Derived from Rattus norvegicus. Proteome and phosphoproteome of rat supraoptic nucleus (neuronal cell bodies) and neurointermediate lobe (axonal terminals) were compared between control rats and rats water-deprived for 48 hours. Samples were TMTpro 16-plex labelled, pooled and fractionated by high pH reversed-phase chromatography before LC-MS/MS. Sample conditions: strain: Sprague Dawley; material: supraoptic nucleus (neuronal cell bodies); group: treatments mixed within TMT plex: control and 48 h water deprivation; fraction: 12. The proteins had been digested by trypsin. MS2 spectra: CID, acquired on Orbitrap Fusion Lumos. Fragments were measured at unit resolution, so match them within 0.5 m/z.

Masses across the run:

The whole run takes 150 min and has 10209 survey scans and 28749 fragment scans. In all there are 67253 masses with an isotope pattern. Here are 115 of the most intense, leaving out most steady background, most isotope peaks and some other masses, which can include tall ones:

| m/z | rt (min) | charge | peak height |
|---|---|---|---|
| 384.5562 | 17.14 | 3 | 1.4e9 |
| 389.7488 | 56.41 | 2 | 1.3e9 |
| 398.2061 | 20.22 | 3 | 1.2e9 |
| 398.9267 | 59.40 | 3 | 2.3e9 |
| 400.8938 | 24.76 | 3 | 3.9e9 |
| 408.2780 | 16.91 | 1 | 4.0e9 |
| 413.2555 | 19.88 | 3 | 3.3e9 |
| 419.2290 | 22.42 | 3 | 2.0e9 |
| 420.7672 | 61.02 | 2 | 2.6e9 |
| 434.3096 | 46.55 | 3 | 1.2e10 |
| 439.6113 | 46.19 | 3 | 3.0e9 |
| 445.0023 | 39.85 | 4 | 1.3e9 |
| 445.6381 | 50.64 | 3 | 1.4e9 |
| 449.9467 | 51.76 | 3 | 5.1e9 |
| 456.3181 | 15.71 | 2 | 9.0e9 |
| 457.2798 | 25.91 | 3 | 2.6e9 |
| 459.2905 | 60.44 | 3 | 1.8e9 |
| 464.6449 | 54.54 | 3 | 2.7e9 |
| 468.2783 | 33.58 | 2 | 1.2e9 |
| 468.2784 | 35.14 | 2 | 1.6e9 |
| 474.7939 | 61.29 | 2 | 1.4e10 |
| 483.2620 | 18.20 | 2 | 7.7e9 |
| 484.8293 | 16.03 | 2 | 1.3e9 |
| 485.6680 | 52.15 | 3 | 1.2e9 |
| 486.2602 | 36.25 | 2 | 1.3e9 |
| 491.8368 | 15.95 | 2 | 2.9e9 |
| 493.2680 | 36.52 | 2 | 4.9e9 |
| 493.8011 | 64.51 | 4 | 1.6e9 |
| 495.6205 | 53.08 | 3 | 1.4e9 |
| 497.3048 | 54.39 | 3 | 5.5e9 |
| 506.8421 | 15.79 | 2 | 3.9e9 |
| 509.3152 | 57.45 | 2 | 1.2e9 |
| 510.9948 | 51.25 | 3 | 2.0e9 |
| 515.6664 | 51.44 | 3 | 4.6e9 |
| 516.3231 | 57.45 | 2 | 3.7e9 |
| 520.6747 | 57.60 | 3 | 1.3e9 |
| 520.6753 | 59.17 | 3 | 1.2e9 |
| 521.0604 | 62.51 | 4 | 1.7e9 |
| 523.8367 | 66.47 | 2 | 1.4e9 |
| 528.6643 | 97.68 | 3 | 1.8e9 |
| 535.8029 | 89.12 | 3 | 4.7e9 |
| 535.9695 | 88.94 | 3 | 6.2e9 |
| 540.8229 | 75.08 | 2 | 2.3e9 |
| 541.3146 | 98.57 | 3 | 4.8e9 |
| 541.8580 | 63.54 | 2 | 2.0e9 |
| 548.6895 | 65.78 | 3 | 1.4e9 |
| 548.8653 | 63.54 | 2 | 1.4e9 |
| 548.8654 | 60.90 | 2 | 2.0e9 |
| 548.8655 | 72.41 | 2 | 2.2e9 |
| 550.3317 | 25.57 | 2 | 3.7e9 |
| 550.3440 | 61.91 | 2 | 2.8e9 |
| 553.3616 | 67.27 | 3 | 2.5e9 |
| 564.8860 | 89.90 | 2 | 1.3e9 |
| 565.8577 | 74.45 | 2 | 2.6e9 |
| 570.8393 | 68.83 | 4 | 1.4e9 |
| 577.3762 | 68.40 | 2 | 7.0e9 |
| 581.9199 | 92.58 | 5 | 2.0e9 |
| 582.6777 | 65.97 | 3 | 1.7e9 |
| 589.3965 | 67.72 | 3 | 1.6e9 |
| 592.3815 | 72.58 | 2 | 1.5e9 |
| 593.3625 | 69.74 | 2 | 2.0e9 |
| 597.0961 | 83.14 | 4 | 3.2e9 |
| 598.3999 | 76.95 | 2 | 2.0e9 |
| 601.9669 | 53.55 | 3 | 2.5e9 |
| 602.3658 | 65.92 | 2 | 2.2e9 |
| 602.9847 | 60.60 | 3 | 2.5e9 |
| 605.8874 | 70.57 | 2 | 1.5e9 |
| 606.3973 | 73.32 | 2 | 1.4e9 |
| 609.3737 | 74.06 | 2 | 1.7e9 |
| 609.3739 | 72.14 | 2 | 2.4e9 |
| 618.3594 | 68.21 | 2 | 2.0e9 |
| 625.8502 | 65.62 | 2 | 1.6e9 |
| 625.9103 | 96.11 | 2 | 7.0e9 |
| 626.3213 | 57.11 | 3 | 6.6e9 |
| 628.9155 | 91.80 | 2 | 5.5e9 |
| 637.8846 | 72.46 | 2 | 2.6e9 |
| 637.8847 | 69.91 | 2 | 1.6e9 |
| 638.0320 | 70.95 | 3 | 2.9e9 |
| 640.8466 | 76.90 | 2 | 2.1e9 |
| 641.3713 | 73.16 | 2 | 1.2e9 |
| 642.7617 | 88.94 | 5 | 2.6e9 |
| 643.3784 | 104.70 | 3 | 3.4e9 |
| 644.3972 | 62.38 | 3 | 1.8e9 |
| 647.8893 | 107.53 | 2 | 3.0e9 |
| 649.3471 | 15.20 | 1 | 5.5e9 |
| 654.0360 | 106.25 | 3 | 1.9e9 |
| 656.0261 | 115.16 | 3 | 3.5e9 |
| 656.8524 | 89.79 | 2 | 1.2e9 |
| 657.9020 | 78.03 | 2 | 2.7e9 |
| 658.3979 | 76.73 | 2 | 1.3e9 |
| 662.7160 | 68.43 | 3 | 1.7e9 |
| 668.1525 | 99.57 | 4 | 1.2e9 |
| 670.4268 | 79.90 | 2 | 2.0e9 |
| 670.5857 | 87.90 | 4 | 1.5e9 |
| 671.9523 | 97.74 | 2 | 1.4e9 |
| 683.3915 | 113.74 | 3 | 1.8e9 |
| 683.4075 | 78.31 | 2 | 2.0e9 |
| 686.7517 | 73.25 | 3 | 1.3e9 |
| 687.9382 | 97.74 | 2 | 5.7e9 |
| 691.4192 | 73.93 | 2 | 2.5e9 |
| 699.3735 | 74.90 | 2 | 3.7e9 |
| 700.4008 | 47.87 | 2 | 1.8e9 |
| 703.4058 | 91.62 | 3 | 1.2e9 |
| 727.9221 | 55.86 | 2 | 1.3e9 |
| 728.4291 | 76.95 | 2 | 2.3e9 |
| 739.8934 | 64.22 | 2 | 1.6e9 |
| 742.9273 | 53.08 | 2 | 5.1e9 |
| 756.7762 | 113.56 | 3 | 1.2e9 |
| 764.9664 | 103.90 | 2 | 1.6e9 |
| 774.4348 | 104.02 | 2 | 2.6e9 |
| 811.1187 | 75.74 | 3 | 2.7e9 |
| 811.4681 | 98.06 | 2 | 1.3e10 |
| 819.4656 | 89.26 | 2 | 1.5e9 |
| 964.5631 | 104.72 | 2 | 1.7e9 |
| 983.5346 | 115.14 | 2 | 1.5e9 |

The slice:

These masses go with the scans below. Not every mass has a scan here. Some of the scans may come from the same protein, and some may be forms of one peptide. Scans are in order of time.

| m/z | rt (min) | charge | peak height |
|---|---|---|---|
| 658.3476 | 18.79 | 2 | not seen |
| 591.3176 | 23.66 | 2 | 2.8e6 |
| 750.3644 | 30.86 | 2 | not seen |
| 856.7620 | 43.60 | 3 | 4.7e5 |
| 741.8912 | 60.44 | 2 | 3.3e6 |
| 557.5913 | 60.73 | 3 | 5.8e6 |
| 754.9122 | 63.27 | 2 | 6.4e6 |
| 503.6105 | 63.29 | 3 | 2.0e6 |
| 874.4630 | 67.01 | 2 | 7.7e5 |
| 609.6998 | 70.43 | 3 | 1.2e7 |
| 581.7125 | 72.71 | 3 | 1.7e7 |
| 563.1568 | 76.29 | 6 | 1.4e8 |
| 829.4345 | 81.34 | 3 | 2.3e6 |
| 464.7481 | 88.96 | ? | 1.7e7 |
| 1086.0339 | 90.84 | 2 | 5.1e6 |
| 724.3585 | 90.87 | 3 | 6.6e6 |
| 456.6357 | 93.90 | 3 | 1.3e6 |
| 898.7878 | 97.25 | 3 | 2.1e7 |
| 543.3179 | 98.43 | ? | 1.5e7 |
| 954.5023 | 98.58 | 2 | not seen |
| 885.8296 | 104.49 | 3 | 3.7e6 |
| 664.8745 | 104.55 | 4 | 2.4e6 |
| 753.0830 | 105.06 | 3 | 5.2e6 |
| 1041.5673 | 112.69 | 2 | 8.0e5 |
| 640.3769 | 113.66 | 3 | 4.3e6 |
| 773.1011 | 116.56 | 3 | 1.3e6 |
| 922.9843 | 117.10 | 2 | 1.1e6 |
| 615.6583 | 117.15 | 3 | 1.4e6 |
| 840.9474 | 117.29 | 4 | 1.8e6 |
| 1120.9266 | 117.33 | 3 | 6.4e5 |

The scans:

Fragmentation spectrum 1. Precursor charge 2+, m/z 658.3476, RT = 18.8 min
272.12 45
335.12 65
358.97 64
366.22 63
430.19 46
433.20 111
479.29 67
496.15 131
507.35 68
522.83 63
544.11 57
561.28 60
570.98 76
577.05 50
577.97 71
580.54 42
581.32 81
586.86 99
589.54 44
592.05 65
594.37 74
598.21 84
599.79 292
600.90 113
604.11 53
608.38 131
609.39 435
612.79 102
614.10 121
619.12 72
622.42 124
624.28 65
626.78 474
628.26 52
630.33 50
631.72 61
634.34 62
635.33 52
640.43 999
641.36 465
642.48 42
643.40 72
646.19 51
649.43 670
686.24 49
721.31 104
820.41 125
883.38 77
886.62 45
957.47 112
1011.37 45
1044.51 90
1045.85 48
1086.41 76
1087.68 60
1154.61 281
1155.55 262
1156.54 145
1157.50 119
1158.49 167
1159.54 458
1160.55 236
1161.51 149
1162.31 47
Fragment matches:
272.12 → y2
433.20 → b2
496.15 → y4
561.28 → b3
649.43 → precursor-H2O++
721.31 → b4
820.41 → b5
883.38 → y7
957.47 → b6
1044.51 → b7
Sequences that fit: {"(tmtpro)-GAQC(cam)VHSPR": "almost certain"}
Protein: SKI2 subunit of superkiller complex (Skic2, A0ABK0KVJ4)

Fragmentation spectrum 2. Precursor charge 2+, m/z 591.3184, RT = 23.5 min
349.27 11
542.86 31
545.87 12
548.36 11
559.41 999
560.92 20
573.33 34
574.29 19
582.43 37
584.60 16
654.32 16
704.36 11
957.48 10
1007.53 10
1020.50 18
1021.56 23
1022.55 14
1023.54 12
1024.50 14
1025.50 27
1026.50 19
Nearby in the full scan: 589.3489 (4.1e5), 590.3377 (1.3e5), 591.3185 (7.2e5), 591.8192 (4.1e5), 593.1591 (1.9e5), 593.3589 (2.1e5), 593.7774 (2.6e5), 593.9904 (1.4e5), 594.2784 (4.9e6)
Fragment matches:
582.43 → precursor-H2O++
1007.53 → b8
Sequences that fit: {"(tmtpro)-SSGPAGM(ox)VR": "highly likely"}
Protein: APC membrane recruitment protein 2 (Amer2, A0A0G2JWK6)

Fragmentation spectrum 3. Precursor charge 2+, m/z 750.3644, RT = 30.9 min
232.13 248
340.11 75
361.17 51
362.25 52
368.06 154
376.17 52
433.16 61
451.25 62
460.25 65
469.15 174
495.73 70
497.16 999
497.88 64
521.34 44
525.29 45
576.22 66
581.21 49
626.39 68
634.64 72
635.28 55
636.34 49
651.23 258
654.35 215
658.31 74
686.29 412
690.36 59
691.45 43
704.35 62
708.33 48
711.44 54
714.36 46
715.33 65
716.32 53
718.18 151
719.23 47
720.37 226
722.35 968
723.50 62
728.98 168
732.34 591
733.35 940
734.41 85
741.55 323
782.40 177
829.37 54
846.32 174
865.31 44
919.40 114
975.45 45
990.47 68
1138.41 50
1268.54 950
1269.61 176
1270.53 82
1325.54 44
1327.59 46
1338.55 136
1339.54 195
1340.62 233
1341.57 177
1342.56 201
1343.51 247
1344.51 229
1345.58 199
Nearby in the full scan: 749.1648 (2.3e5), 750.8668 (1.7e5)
Fragment matches:
232.13 → y2
362.25 → b1
460.25 → b5++
495.73 → b6++
497.16 → a2
525.29 → b2
581.21 → y5
626.39 → a3
654.35 → b3
718.18 → y6
719.23 → y6 isotope
741.55 → precursor-H2O++
782.40 → b4
829.37 → y7-NH3
846.32 → y7
919.40 → b5
975.45 → y8
990.47 → b6
1138.41 → y9
1268.54 → b8
1269.61 → b8 isotope
1325.54 → b9
Sequences that fit: {"(tmtpro)-GYEQHAYDGR": "almost certain"}
Protein: Class I histocompatibility antigen, Non-RT1.A alpha-1 chain (RT1-Aw2, P15978)

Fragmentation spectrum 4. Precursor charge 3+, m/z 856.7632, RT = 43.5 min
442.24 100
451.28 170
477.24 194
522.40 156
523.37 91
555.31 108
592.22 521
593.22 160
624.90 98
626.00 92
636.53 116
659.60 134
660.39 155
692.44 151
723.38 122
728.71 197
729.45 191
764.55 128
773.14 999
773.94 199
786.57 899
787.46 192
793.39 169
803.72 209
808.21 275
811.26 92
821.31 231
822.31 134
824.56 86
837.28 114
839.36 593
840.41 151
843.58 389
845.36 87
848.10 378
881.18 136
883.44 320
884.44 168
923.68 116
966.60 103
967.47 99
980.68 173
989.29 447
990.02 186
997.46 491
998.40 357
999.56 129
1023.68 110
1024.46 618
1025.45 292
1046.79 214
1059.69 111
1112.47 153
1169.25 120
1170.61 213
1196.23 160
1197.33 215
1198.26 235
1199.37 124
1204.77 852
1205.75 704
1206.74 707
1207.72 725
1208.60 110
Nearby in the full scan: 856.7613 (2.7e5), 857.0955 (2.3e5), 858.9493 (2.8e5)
Fragment matches:
442.24 → y5++
451.28 → y1
477.24 → b2
522.40 → y2
592.22 → b3
593.22 → b3 isotope
723.38 → y4
773.14 → y8++
786.57 → b9++
843.58 → b10++
881.18 → y10++
883.44 → y5
884.44 → y5 isotope
923.68 → b11++
989.29 → y12++
997.46 → y6
998.40 → y6 isotope
1024.46 → b7 or b13++
1046.79 → y13++
1059.69 → b14++
1112.47 → y7
Sequences that fit: {"(tmtpro)-GDDSETDK(tmtpro)N(deam)NC(cam)SNAK(tmtpro)": "highly likely", "(tmtpro)-GDDSETDK(tmtpro)NN(deam)C(cam)SNAK(tmtpro)": "less likely"}
Too few site-determining ions to place the modification firmly.
Protein: Potassium voltage-gated channel subfamily A member 4 (Kcna4, P15385)

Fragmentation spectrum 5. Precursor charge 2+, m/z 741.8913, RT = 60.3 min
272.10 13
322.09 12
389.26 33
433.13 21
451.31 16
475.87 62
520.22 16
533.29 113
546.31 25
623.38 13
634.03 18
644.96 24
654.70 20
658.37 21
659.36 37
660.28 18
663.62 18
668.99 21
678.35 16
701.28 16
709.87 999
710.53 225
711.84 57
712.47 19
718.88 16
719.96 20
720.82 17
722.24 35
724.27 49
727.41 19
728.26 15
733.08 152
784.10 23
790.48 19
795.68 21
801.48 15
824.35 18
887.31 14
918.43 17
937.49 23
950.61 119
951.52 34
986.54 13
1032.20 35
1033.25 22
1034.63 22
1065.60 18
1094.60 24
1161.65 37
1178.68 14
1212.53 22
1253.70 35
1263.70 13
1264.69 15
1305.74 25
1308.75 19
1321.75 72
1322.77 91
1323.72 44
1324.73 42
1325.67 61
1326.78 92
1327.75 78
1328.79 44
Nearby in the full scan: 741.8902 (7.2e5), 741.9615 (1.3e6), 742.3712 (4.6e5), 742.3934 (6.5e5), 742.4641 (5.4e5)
Fragment matches:
546.31 → b2
659.36 → b3
660.28 → b3 isotope
733.08 → precursor-H2O++
937.49 → y7
1161.65 → b7
Sequences that fit: {"(tmtpro)-QLIMQNEM(ox)R": "highly likely"}
Protein: Plasminogen receptor (KT) (Plgrkt, D4ACN8)

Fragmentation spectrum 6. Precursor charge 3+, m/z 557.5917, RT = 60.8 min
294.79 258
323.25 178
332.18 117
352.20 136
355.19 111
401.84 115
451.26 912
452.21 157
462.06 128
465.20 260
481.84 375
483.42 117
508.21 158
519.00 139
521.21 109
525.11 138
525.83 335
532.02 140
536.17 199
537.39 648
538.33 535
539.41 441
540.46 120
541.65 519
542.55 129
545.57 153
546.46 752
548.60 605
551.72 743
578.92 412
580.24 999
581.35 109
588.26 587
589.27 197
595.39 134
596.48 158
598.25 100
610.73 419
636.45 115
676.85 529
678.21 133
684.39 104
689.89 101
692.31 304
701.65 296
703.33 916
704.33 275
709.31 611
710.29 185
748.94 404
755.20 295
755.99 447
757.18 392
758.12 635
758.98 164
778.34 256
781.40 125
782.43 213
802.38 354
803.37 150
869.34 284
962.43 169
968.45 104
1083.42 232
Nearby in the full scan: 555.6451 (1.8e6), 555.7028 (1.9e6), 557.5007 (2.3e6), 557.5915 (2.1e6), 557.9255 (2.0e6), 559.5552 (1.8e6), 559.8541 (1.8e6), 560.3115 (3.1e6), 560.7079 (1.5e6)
Fragment matches:
294.79 → y4++
352.20 → y5++
401.84 → y6++
451.26 → y3
452.21 → y3 isotope
465.20 → b1
481.84 → y7++
546.46 → y8++
551.72 → precursor-H2O+++
580.24 → b2
581.35 → b2 isotope
588.26 → y4
589.27 → y4 isotope
610.73 → b7++
692.31 → b8++
703.33 → y5
704.33 → y5 isotope
709.31 → b3
710.29 → b3 isotope
748.94 → b9++
802.38 → y6
803.37 → y6 isotope
869.34 → b4
962.43 → y7
968.45 → b5
1083.42 → b6
Sequences that fit: {"(tmtpro)-C(cam)DEC(cam)VDHYLR": "almost certain"}
Protein: Rho GTPase-activating protein 5 (Arhgap5, A6HBI5)

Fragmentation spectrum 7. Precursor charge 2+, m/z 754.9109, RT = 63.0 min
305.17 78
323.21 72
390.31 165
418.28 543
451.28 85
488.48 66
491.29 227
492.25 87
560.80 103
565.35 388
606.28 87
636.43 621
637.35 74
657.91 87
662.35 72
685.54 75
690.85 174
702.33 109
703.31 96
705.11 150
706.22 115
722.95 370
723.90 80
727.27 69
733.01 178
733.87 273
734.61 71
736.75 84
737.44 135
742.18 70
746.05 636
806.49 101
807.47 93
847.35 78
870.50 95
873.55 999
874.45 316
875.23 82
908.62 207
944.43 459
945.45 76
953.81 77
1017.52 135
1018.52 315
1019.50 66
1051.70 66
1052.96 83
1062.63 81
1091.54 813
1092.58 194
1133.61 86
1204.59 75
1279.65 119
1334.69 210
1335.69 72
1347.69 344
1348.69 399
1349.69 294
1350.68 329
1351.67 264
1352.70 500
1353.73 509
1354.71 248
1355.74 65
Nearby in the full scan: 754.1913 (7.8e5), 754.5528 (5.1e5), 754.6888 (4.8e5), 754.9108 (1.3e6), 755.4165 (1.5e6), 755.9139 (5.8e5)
Fragment matches:
390.31 → a1
418.28 → b1
565.35 → b2
636.43 → b3
637.35 → b3 isotope
662.35 → y6
746.05 → precursor-H2O++
847.35 → b5
873.55 → y8
874.45 → y8 isotope
944.43 → y9
945.45 → y9 isotope
1062.63 → b7
1091.54 → y10
1092.58 → y10 isotope
1334.69 → b10
1335.69 → b10 isotope
Sequences that fit: {"(tmtpro)-LFAPNSQSGQR": "almost certain"}
Protein: Inositol polyphosphate 5-phosphatase OCRL (Ocrl, D3ZGS3)

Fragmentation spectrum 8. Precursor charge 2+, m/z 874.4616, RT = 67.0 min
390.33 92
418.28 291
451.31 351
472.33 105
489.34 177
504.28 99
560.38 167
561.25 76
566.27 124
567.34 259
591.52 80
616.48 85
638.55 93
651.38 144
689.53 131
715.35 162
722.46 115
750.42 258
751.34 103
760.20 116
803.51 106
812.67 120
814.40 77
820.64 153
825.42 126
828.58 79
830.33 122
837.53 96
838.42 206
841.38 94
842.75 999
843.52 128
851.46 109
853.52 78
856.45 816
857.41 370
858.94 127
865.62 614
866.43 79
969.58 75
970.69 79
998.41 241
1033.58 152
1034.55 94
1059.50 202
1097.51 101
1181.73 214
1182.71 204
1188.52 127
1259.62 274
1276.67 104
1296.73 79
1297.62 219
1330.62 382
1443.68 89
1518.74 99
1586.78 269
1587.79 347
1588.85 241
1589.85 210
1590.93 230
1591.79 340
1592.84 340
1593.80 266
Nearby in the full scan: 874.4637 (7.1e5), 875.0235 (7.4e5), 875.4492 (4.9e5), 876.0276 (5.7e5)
Fragment matches:
390.33 → a1
418.28 → b1
472.33 → y4
489.34 → b2
560.38 → b3
561.25 → b3 isotope
689.53 → b4
715.35 → y6
803.51 → b5
865.62 → precursor-H2O++
1033.58 → b7
1034.55 → b7 isotope
1059.50 → y9
1188.52 → y10
1259.62 → y11
1276.67 → b9
1330.62 → y12
Sequences that fit: {"(tmtpro)-LAAENTENESLPR": "almost certain"}
Protein: Death-inducer obliterator 1 (Dido1, A0A8I5ZXE0)

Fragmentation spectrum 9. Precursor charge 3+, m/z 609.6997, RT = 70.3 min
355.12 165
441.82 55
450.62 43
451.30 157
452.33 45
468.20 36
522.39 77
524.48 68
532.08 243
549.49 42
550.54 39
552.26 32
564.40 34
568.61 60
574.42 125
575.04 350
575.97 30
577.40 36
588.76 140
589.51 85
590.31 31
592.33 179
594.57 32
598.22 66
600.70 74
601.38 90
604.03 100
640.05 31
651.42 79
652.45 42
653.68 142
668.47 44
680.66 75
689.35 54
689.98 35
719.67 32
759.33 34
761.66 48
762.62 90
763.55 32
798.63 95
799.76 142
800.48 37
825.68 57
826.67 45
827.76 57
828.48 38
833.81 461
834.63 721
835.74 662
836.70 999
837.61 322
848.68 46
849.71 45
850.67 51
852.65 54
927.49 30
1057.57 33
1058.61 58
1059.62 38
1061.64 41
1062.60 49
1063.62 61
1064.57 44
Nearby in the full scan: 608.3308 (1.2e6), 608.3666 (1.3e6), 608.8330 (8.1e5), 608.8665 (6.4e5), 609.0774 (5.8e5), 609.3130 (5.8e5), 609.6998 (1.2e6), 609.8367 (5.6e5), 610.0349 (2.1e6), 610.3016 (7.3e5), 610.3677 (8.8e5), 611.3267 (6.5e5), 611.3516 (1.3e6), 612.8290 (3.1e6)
Fragment matches:
451.30 → y1
452.33 → y1 isotope
468.20 → b1
522.39 → y2
588.76 → b4++
604.03 → precursor-H2O+++
651.42 → y3
652.45 → y3 isotope
653.68 → b5++
927.49 → y5
Sequences that fit: {"(tmtpro)-YK(tmtpro)FEEAK(tmtpro)": "highly likely"}
Protein: Ankyrin-3 (Ank3, O70511)

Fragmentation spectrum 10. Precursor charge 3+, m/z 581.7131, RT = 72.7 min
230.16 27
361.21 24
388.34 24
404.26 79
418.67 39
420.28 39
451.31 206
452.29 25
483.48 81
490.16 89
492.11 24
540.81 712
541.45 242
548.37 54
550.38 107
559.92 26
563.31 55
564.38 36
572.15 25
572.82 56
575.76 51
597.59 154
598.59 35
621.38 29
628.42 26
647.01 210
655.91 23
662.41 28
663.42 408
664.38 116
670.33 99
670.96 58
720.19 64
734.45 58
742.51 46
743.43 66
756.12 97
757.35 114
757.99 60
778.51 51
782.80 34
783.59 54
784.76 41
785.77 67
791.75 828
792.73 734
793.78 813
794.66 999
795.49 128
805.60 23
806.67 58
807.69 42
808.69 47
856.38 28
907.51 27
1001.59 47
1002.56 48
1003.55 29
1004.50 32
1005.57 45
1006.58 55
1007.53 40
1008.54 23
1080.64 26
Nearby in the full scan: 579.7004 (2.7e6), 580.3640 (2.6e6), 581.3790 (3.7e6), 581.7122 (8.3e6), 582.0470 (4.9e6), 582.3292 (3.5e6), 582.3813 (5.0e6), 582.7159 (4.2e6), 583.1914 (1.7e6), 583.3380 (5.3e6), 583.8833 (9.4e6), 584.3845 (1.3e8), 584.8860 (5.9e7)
Fragment matches:
404.26 → b1
451.31 → y1
452.29 → y1 isotope
483.48 → b3++
540.81 → b4++
550.38 → y2
597.59 → b5++
647.01 → b6++
663.42 → y3
664.38 → y3 isotope
670.33 → y6++
778.51 → y4
907.51 → y5
1080.64 → b4
Sequences that fit: {"(tmtpro)-VK(tmtpro)EDLVK(tmtpro)": "almost certain"}
Protein: Ankyrin-3 (Ank3, O70511)

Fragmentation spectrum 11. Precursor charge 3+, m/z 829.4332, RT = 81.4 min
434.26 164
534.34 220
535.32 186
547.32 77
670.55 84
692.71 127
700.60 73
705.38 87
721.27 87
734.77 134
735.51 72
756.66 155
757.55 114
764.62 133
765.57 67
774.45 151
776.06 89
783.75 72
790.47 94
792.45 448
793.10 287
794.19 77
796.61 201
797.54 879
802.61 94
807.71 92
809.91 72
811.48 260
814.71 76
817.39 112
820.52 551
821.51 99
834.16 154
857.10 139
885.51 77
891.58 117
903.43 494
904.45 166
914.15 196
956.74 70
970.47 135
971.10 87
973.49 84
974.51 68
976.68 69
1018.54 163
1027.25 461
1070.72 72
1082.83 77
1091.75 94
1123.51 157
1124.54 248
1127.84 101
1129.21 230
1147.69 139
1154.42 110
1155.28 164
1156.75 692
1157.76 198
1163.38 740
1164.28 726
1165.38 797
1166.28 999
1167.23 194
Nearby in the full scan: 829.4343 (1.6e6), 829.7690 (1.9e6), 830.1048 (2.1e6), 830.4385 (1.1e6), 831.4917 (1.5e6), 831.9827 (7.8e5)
Fragment matches:
434.26 → y4 or b1
547.32 → y5
670.55 → b7++
705.38 → b4
774.45 → y7
790.47 → y11++
792.45 → b9++
820.52 → b5
821.51 → b5 isotope
834.16 → y12++
857.10 → b10++
885.51 → y8-H2O
891.58 → y13++
903.43 → y8
904.45 → y8 isotope
914.15 → b11++
970.47 → b12++
976.68 → y15++
1018.54 → y9
1027.25 → y16++ or b13++
1070.72 → b14++
1147.69 → y10 or b16-H2O++
1156.75 → b16++
Sequences that fit: {"(tmtpro)-ETGLDSK(tmtpro)EDENILSGDR": "almost certain"}
Protein: Myosin phosphatase Rho interacting protein (Mprip, A0A0G2JUR5)

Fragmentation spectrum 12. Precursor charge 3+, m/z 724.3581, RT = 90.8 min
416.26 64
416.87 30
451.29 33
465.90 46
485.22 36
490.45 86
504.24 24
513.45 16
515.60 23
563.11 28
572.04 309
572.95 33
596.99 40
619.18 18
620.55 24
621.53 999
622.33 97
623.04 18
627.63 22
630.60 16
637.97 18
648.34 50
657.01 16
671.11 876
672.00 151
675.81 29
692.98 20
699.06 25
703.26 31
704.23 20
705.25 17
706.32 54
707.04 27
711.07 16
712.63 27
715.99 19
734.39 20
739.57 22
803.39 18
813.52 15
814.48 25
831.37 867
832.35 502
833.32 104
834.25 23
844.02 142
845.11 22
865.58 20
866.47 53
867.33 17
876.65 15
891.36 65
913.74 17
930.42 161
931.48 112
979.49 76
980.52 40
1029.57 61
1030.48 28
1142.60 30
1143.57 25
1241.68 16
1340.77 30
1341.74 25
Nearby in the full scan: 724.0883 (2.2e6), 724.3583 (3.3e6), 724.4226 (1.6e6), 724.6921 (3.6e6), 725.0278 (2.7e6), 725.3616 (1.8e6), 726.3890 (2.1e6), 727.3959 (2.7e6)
Fragment matches:
416.26 → y7++
465.90 → y8++
490.45 → b6++
504.24 → y4
572.04 → b7++
596.99 → y10++
621.53 → b8++
671.11 → b9++
831.37 → y7
832.35 → y7 isotope
866.47 → b5
867.33 → b5 isotope
930.42 → y8
931.48 → y8 isotope
979.49 → b6
980.52 → b6 isotope
1029.57 → y9
1030.48 → y9 isotope
1142.60 → b7
1143.57 → b7 isotope
1241.68 → b8
1340.77 → b9
1341.74 → b9 isotope
Sequences that fit: {"(tmtpro)-GYPDEIYVVPDDSQNR": "almost certain"}
Protein: Rho GTPase-activating protein 5 (Arhgap5, A6HBI5)

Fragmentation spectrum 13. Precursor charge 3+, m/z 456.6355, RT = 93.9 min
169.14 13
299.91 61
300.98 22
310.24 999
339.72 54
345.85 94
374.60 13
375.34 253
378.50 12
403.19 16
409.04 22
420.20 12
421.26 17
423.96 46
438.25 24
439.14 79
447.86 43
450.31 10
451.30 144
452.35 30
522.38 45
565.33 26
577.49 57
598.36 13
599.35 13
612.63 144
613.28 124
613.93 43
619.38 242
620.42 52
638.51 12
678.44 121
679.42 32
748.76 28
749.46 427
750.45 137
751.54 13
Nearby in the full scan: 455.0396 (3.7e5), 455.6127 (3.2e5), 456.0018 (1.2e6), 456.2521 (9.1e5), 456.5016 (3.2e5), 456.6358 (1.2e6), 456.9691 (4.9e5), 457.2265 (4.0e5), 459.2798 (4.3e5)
Fragment matches:
310.24 → y3++
345.85 → y4++
375.34 → b4++
423.96 → b5++
451.30 → y1
522.38 → y2
565.33 → b2
619.38 → y3
620.42 → y3 isotope
678.44 → b3
679.42 → b3 isotope
749.46 → b4
750.45 → b4 isotope
Sequences that fit: {"(tmtpro)-FILAPAK(tmtpro)": "almost certain"}
Protein: Prolyl 4-hydroxylase subunit alpha-1 (P4ha1, P54001)

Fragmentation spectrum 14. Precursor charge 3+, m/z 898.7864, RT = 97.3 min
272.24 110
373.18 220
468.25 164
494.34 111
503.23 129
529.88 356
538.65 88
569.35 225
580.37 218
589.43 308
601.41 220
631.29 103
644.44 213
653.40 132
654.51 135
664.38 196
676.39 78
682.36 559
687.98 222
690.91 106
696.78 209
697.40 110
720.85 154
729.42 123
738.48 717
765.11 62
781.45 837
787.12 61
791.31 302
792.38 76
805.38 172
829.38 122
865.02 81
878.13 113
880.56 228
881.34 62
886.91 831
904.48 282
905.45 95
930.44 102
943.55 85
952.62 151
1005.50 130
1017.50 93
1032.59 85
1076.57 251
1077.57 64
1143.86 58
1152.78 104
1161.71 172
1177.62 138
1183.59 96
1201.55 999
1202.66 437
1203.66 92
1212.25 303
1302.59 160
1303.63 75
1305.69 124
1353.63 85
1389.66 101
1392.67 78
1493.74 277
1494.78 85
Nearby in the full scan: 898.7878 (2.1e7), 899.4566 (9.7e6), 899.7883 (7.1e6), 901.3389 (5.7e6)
Fragment matches:
272.24 → y2
373.18 → y3
589.43 → b8++
601.41 → y10++
631.29 → y5
676.39 → b3
687.98 → b10-H2O++
696.78 → b10++
738.48 → b11-H2O++
787.12 → b12-H2O++
791.31 → y6
792.38 → y6 isotope
805.38 → b4
886.91 → b14-H2O++ or y16-H2O++
904.48 → b5 or y7
943.55 → b15-H2O++
952.62 → b15++
1005.50 → b6
1017.50 → y8
1032.59 → b16++
1076.57 → b7
1077.57 → b7 isotope
1152.78 → b18-H2O++
1161.71 → b18++
1177.62 → b8
1183.59 → y10-H2O
1201.55 → y10
1202.66 → y10 isotope
1212.25 → b19++
1302.59 → y11
1303.63 → y11 isotope
1305.69 → b9
1389.66 → y12
1392.67 → b10
1493.74 → b11
1494.78 → b11 isotope
Sequences that fit: {"(tmtpro)-EEIEVTATQSTPSLLC(cam)EETPR": "almost certain"}
Protein: Microtubule-associated protein (Map4, A0A8I5ZRQ1)

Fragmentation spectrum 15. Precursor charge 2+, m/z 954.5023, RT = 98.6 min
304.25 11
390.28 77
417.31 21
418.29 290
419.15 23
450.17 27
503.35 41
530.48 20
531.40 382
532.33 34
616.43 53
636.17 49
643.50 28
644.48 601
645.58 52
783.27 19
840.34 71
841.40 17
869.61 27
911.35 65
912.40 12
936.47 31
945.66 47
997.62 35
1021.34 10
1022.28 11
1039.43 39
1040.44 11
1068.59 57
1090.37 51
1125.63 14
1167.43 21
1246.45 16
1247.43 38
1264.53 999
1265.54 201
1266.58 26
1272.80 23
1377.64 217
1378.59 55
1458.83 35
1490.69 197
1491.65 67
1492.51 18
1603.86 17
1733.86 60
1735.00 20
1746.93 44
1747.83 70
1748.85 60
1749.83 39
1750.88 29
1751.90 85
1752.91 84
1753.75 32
Fragment matches:
390.28 → a1
418.29 → b1
419.15 → b1 isotope
450.17 → y3
503.35 → a2
531.40 → b2
532.33 → b2 isotope
616.43 → a3
636.17 → y5
644.48 → b3
645.58 → b3 isotope
783.27 → y6
840.34 → y7
841.40 → y7 isotope
869.61 → b5
911.35 → y8
912.40 → y8 isotope
945.66 → precursor-H2O++
997.62 → b6
1039.43 → y9
1040.44 → y9 isotope
1068.59 → b7
1125.63 → b8
1167.43 → y10
1247.43 → y11-NH3
1264.53 → y11
1265.54 → y11 isotope
1272.80 → b9
1377.64 → y12
1378.59 → y12 isotope
1458.83 → b11
1490.69 → y13
1491.65 → y13 isotope
1733.86 → b13
1735.00 → b13 isotope
Sequences that fit: {"(tmtpro)-LLLPQQAGFGEC(cam)DR": "almost certain"}
Protein: Endonuclease domain containing 1 (Endod1, D3ZIP8)

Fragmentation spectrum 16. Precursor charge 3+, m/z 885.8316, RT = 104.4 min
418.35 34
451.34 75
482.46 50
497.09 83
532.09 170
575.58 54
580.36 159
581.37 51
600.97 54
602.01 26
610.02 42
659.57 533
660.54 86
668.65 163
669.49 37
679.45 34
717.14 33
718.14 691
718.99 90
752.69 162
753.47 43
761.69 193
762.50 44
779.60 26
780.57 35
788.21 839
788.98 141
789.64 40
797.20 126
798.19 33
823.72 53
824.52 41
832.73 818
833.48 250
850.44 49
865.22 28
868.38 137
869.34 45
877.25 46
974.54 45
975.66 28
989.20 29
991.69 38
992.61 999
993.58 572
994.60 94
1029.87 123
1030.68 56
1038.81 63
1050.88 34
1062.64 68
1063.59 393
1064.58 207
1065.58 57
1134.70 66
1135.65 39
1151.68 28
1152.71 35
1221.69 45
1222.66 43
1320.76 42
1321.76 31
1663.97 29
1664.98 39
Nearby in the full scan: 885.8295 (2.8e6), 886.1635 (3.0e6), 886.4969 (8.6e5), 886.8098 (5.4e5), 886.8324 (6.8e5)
Fragment matches:
418.35 → b1
451.34 → y1
497.09 → y6++
532.09 → b8++ or y7++
580.36 → y2
581.37 → y2 isotope
610.02 → b10-H2O++
659.57 → b11-H2O++
668.65 → b11++
679.45 → y3
718.14 → b12++
752.69 → b13-H2O++
761.69 → b13++
780.57 → y4
788.21 → b14-H2O++
797.20 → b14++
832.73 → b15++
974.54 → y6-H2O
975.66 → y6-H2O isotope
989.20 → b18++
992.61 → y6
993.58 → y6 isotope
1029.87 → b19-H2O++
1038.81 → b19++
1062.64 → b8
1063.59 → y7
1064.58 → y7 isotope
1134.70 → y8
1135.65 → y8 isotope
1221.69 → y9
1222.66 → y9 isotope
1320.76 → y10
1321.76 → y10 isotope
1663.97 → b15
Sequences that fit: {"(tmtpro)-ISTATNAVSSVVSAAPDTVEK(tmtpro)": "almost certain"}
Protein: Ankyrin-3 (Ank3, O70511)

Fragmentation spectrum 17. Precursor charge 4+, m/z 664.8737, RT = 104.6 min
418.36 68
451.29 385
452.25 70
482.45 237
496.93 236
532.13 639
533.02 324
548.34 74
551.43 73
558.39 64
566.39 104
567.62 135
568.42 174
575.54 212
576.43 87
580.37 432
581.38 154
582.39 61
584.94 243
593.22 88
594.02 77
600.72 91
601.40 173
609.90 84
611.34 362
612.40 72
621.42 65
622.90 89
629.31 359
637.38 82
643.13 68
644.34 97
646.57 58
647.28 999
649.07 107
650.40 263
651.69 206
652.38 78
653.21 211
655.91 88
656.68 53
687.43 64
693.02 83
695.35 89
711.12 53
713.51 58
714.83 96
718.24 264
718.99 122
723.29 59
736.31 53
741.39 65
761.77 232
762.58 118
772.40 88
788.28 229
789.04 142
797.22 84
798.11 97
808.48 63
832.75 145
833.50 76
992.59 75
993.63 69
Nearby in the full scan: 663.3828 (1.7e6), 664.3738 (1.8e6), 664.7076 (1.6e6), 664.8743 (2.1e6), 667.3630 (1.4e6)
Fragment matches:
418.36 → b1
451.29 → y1
452.25 → y1 isotope
496.93 → y6++
580.37 → y2
581.38 → y2 isotope
611.34 → y9++
718.24 → b12++
761.77 → b13++
797.22 → b14++ or y13++
832.75 → b15++
992.59 → y6
Sequences that fit: {"(tmtpro)-ISTATNAVSSVVSAAPDTVEK(tmtpro) isolated at M+1": "highly likely"}
Protein: Ankyrin-3 (Ank3, O70511)

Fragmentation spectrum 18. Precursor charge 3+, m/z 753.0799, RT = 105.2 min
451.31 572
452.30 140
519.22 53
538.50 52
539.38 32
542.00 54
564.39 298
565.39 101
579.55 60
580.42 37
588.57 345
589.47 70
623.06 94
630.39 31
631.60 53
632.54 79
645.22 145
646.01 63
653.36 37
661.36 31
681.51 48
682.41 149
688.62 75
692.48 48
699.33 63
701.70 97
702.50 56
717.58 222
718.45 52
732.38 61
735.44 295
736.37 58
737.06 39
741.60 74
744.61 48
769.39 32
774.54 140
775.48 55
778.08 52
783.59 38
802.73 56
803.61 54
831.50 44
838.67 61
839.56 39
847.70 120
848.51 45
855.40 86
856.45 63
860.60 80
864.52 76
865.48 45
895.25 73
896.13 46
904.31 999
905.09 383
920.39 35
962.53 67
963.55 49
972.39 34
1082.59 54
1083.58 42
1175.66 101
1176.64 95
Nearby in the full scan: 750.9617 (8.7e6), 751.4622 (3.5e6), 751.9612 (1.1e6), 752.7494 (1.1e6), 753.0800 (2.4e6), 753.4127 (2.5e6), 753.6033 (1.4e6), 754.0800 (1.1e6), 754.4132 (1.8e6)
Fragment matches:
451.31 → y1
452.30 → y1 isotope
542.00 → y7++
564.39 → y2
565.39 → y2 isotope
588.57 → b8++
623.06 → b9-H2O++
661.36 → b3
692.48 → y3
774.54 → b4 or b12-H2O++
831.50 → b5
847.70 → b13++
864.52 → y5
865.48 → y5 isotope
904.31 → b14++
962.53 → b6
963.55 → b6 isotope
1082.59 → y7
1083.58 → y7 isotope
1175.66 → b8
Sequences that fit: {"(tmtpro)-LNEIGMNVSMDGQLK(tmtpro)": "almost certain"}
Protein: Microtubule-associated protein (Map4, A0A8I5ZRQ1)

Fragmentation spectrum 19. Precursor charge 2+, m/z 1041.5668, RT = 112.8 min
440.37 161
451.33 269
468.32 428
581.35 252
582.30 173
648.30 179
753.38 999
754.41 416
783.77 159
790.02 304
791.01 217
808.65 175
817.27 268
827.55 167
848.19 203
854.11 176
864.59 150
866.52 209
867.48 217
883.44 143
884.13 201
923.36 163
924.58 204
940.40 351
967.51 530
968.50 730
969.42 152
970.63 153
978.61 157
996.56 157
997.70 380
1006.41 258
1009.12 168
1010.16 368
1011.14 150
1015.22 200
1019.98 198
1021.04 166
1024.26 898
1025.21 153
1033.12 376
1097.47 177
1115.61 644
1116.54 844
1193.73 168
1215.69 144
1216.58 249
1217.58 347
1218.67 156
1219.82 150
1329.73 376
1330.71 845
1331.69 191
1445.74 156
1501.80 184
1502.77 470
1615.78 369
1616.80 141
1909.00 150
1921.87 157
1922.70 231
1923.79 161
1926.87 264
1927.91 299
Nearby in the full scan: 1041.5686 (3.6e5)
Fragment matches:
440.37 → a1
468.32 → b1
581.35 → b2
648.30 → y5
753.38 → b4
754.41 → b4 isotope
866.52 → b5
967.51 → b6
1115.61 → y9
1216.58 → y10
1329.73 → y11
1501.80 → y13
Sequences that fit: {"(tmtpro)-YLGDLTPLQESC(cam)LIR": "highly likely"}
Protein: SEC14-like protein 1 (Sec14l1, A6HL08)

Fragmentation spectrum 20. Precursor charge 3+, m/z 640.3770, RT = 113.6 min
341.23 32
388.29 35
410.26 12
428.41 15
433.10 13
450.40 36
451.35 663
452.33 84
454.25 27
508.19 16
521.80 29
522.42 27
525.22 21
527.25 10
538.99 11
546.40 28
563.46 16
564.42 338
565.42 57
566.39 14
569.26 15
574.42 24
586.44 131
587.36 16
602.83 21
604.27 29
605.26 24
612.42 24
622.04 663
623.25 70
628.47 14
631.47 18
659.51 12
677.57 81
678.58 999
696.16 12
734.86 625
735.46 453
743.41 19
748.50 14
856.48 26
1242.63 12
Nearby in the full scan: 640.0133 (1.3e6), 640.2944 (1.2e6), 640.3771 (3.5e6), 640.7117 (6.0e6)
Fragment matches:
451.35 → y1
521.80 → b6++
546.40 → y2-H2O
564.42 → y2
565.42 → y2 isotope
586.44 → b7++
622.04 → b8++
677.57 → y3
678.58 → b9++
734.86 → b10++ or y10++
743.41 → b3
748.50 → y4
856.48 → b4
1242.63 → b8
Sequences that fit: {"(tmtpro)-FYQLGEEALLK(tmtpro)": "almost certain"}
Protein: Potassium voltage-gated channel subfamily A member 4 (Kcna4, P15385)

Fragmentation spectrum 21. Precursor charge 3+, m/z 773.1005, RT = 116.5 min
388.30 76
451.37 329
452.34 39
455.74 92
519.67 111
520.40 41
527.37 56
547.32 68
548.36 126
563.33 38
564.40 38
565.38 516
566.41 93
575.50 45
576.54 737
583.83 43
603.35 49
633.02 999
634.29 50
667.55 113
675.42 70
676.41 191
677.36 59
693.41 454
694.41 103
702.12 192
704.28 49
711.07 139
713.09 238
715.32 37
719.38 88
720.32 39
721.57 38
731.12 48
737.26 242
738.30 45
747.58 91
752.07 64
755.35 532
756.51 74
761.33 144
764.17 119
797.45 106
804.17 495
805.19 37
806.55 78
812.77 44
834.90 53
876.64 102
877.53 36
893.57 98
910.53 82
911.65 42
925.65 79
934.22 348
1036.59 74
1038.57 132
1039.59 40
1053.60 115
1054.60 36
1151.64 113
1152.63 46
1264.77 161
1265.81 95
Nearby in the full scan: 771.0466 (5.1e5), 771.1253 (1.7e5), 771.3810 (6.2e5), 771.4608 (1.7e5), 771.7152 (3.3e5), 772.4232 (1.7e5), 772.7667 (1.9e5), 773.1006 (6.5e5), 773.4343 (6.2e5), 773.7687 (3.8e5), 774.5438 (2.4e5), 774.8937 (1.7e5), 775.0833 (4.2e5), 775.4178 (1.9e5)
Fragment matches:
451.37 → y1
452.34 → y1 isotope
455.74 → b5++
527.37 → y6++
547.32 → b2
548.36 → y2-NH3
565.38 → y2
566.41 → y2 isotope
576.54 → b7++
583.83 → y7++
633.02 → b8++
634.29 → b3
675.42 → y3-H2O
676.41 → y3-NH3
677.36 → y3-NH3 isotope
693.41 → y3
694.41 → y3 isotope
713.09 → b9++
747.58 → b10-H2O++
761.33 → y10++
797.45 → b4
804.17 → b11-H2O++
806.55 → y4
893.57 → y5
910.53 → b5
911.65 → b5 isotope
934.22 → b13++
1036.59 → y6-NH3
1038.57 → b6
1039.59 → b6 isotope
1053.60 → y6
1054.60 → y6 isotope
1151.64 → b7
1152.63 → b7 isotope
1264.77 → b8
1265.81 → b8 isotope
Sequences that fit: {"(tmtpro)-NQSYLQLLC(cam)SLQNK(tmtpro)": "almost certain"}
Protein: Outer kinetochore KNL1 complex subunit ZWINT (Zwint, Q8VIL3)

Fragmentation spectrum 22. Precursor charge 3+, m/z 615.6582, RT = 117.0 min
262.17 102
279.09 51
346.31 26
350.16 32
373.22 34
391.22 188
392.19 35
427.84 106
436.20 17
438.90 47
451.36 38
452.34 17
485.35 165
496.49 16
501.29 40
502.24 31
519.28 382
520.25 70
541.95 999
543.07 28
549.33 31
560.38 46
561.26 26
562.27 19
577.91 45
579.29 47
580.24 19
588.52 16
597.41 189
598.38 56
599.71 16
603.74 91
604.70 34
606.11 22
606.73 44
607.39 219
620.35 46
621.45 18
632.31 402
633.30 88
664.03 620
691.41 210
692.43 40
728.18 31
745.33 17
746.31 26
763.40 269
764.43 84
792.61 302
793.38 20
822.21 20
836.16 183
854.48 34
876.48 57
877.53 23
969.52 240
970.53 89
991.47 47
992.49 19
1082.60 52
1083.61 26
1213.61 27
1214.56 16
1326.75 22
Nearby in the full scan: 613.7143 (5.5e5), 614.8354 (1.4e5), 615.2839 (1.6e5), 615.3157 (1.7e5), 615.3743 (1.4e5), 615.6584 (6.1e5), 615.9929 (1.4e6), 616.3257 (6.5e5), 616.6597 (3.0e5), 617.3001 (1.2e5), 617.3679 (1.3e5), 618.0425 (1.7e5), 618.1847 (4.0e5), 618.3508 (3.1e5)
Fragment matches:
262.17 → y2
391.22 → y3
392.19 → y3 isotope
427.84 → b5++
438.90 → y7++
485.35 → b6++
501.29 → y4-H2O
519.28 → y4
520.25 → y4 isotope
541.95 → b7++
549.33 → b2
577.91 → y9++
607.39 → b8++
620.35 → b3
621.45 → b3 isotope
632.31 → y5
633.30 → y5 isotope
664.03 → b9++
691.41 → b4
692.43 → b4 isotope
763.40 → y6
764.43 → y6 isotope
792.61 → b11++
836.16 → b12++
854.48 → b5
876.48 → y7
877.53 → y7 isotope
969.52 → b6
970.53 → b6 isotope
991.47 → y8
992.49 → y8 isotope
1082.60 → b7
1083.61 → b7 isotope
1213.61 → b8
1214.56 → b8 isotope
1326.75 → b9
Sequences that fit: {"(tmtpro)-MLAAYDLMIQESR": "almost certain"}
Protein: Inactive phospholipase C-like protein 1 (Plcl1, Q62688)

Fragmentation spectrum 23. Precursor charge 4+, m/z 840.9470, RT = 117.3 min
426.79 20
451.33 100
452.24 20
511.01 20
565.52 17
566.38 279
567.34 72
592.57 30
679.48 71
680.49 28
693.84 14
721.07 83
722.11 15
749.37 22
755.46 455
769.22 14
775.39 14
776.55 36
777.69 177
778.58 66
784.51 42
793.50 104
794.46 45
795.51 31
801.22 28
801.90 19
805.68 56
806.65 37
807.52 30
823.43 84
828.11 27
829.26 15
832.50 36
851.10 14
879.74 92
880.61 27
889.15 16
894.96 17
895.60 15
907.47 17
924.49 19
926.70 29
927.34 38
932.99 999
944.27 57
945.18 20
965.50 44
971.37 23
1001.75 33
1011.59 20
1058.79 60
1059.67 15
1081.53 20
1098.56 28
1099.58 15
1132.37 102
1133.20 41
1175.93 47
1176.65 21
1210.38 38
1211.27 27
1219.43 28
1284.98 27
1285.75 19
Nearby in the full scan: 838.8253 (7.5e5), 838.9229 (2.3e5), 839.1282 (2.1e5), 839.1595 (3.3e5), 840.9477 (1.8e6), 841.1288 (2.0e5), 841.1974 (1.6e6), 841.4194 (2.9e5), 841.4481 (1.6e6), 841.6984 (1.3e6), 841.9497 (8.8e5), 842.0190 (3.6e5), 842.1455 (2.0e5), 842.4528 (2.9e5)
Fragment matches:
426.79 → b2++
451.33 → y1
452.24 → y1 isotope
566.38 → y2
567.34 → y2 isotope
592.57 → b5++
679.48 → y3
721.07 → b8++
776.55 → y4-NH3
777.69 → b9++
793.50 → y4
794.46 → y4 isotope
879.74 → b11++
944.27 → b12++
1001.75 → b13++
1011.59 → y6
1058.79 → b14++
1098.56 → y7
1099.58 → y7 isotope
1132.37 → b15++
1175.93 → b16++
1219.43 → b17++
Sequences that fit: {"(tmtpro)-DK(tmtpro)PAYSGLLGFEDNFSSMNLDK(tmtpro)": "almost certain"}
Protein: Inositol polyphosphate 5-phosphatase OCRL (Ocrl, D3ZGS3)

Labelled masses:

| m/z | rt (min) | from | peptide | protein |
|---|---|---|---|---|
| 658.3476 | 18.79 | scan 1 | (tmtpro)-GAQC(cam)VHSPR | Skic2 |
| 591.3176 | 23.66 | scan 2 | (tmtpro)-SSGPAGM(ox)VR | Amer2 |
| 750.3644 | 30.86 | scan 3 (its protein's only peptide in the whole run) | (tmtpro)-GYEQHAYDGR | RT1-Aw2 (rests on one peptide) |
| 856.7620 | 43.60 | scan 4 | (tmtpro)-GDDSETDK(tmtpro)N(deam)NC(cam)SNAK(tmtpro) (site uncertain) | Kcna4 |
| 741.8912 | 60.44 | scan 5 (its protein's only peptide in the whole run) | (tmtpro)-QLIMQNEM(ox)R | Plgrkt (rests on one peptide) |
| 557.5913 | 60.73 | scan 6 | (tmtpro)-C(cam)DEC(cam)VDHYLR | Arhgap5 |
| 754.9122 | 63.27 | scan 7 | (tmtpro)-LFAPNSQSGQR | Ocrl |
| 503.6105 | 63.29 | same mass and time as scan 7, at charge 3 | (tmtpro)-LFAPNSQSGQR | Ocrl |
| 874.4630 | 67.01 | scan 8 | (tmtpro)-LAAENTENESLPR | Dido1 |
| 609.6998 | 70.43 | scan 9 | (tmtpro)-YK(tmtpro)FEEAK(tmtpro) | Ank3 |
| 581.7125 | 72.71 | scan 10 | (tmtpro)-VK(tmtpro)EDLVK(tmtpro) | Ank3 |
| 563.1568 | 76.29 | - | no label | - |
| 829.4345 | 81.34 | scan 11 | (tmtpro)-ETGLDSK(tmtpro)EDENILSGDR | Mprip |
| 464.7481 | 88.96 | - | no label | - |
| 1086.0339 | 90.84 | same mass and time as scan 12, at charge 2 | (tmtpro)-GYPDEIYVVPDDSQNR | Arhgap5 |
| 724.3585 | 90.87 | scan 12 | (tmtpro)-GYPDEIYVVPDDSQNR | Arhgap5 |
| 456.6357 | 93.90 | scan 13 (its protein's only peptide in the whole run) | (tmtpro)-FILAPAK(tmtpro) | P4ha1 (rests on one peptide) |
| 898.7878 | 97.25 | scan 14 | (tmtpro)-EEIEVTATQSTPSLLC(cam)EETPR | Map4 |
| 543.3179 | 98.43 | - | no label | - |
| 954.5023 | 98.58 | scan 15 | (tmtpro)-LLLPQQAGFGEC(cam)DR | Endod1 |
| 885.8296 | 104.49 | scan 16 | (tmtpro)-ISTATNAVSSVVSAAPDTVEK(tmtpro) | Ank3 |
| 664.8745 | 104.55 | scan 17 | (tmtpro)-ISTATNAVSSVVSAAPDTVEK(tmtpro) isolated at M+1 | Ank3 |
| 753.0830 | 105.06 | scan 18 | (tmtpro)-LNEIGMNVSMDGQLK(tmtpro) | Map4 |
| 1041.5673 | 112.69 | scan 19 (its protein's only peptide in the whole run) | (tmtpro)-YLGDLTPLQESC(cam)LIR | Sec14l1 (rests on one peptide) |
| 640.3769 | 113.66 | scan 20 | (tmtpro)-FYQLGEEALLK(tmtpro) | Kcna4 |
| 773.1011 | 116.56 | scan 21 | (tmtpro)-NQSYLQLLC(cam)SLQNK(tmtpro) | Zwint |
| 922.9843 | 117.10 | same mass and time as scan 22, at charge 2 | (tmtpro)-MLAAYDLMIQESR | Plcl1 |
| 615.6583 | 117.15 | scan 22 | (tmtpro)-MLAAYDLMIQESR | Plcl1 |
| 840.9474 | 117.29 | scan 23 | (tmtpro)-DK(tmtpro)PAYSGLLGFEDNFSSMNLDK(tmtpro) | Ocrl |
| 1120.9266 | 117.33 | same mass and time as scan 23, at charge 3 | (tmtpro)-DK(tmtpro)PAYSGLLGFEDNFSSMNLDK(tmtpro) | Ocrl |

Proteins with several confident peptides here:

- Scans 4 and 20: 2 peptides of Potassium voltage-gated channel subfamily A member 4 (Kcna4, P15385). These scans cover residues 260-270 and 635-649 of its 655 residues.
- Scans 6 and 12: 2 peptides of Rho GTPase-activating protein 5 (Arhgap5, A6HBI5). These scans cover residues 201-210 and 1103-1118 of its 1503 residues.
- Scans 7 and 23: 2 peptides of Inositol polyphosphate 5-phosphatase OCRL (Ocrl, D3ZGS3). These scans cover residues 143-164 and 210-220 of its 902 residues.
- Scans 9, 10, 16 and 17: 3 peptides of Ankyrin-3 (Ank3, O70511). These scans cover residues 1744-1764, 1951-1957 and 2042-2048 of its 2622 residues.
- Scans 14 and 18: 2 peptides of Microtubule-associated protein (Map4, A0A8I5ZRQ1). These scans cover residues 52-66 and 469-489 of its 904 residues.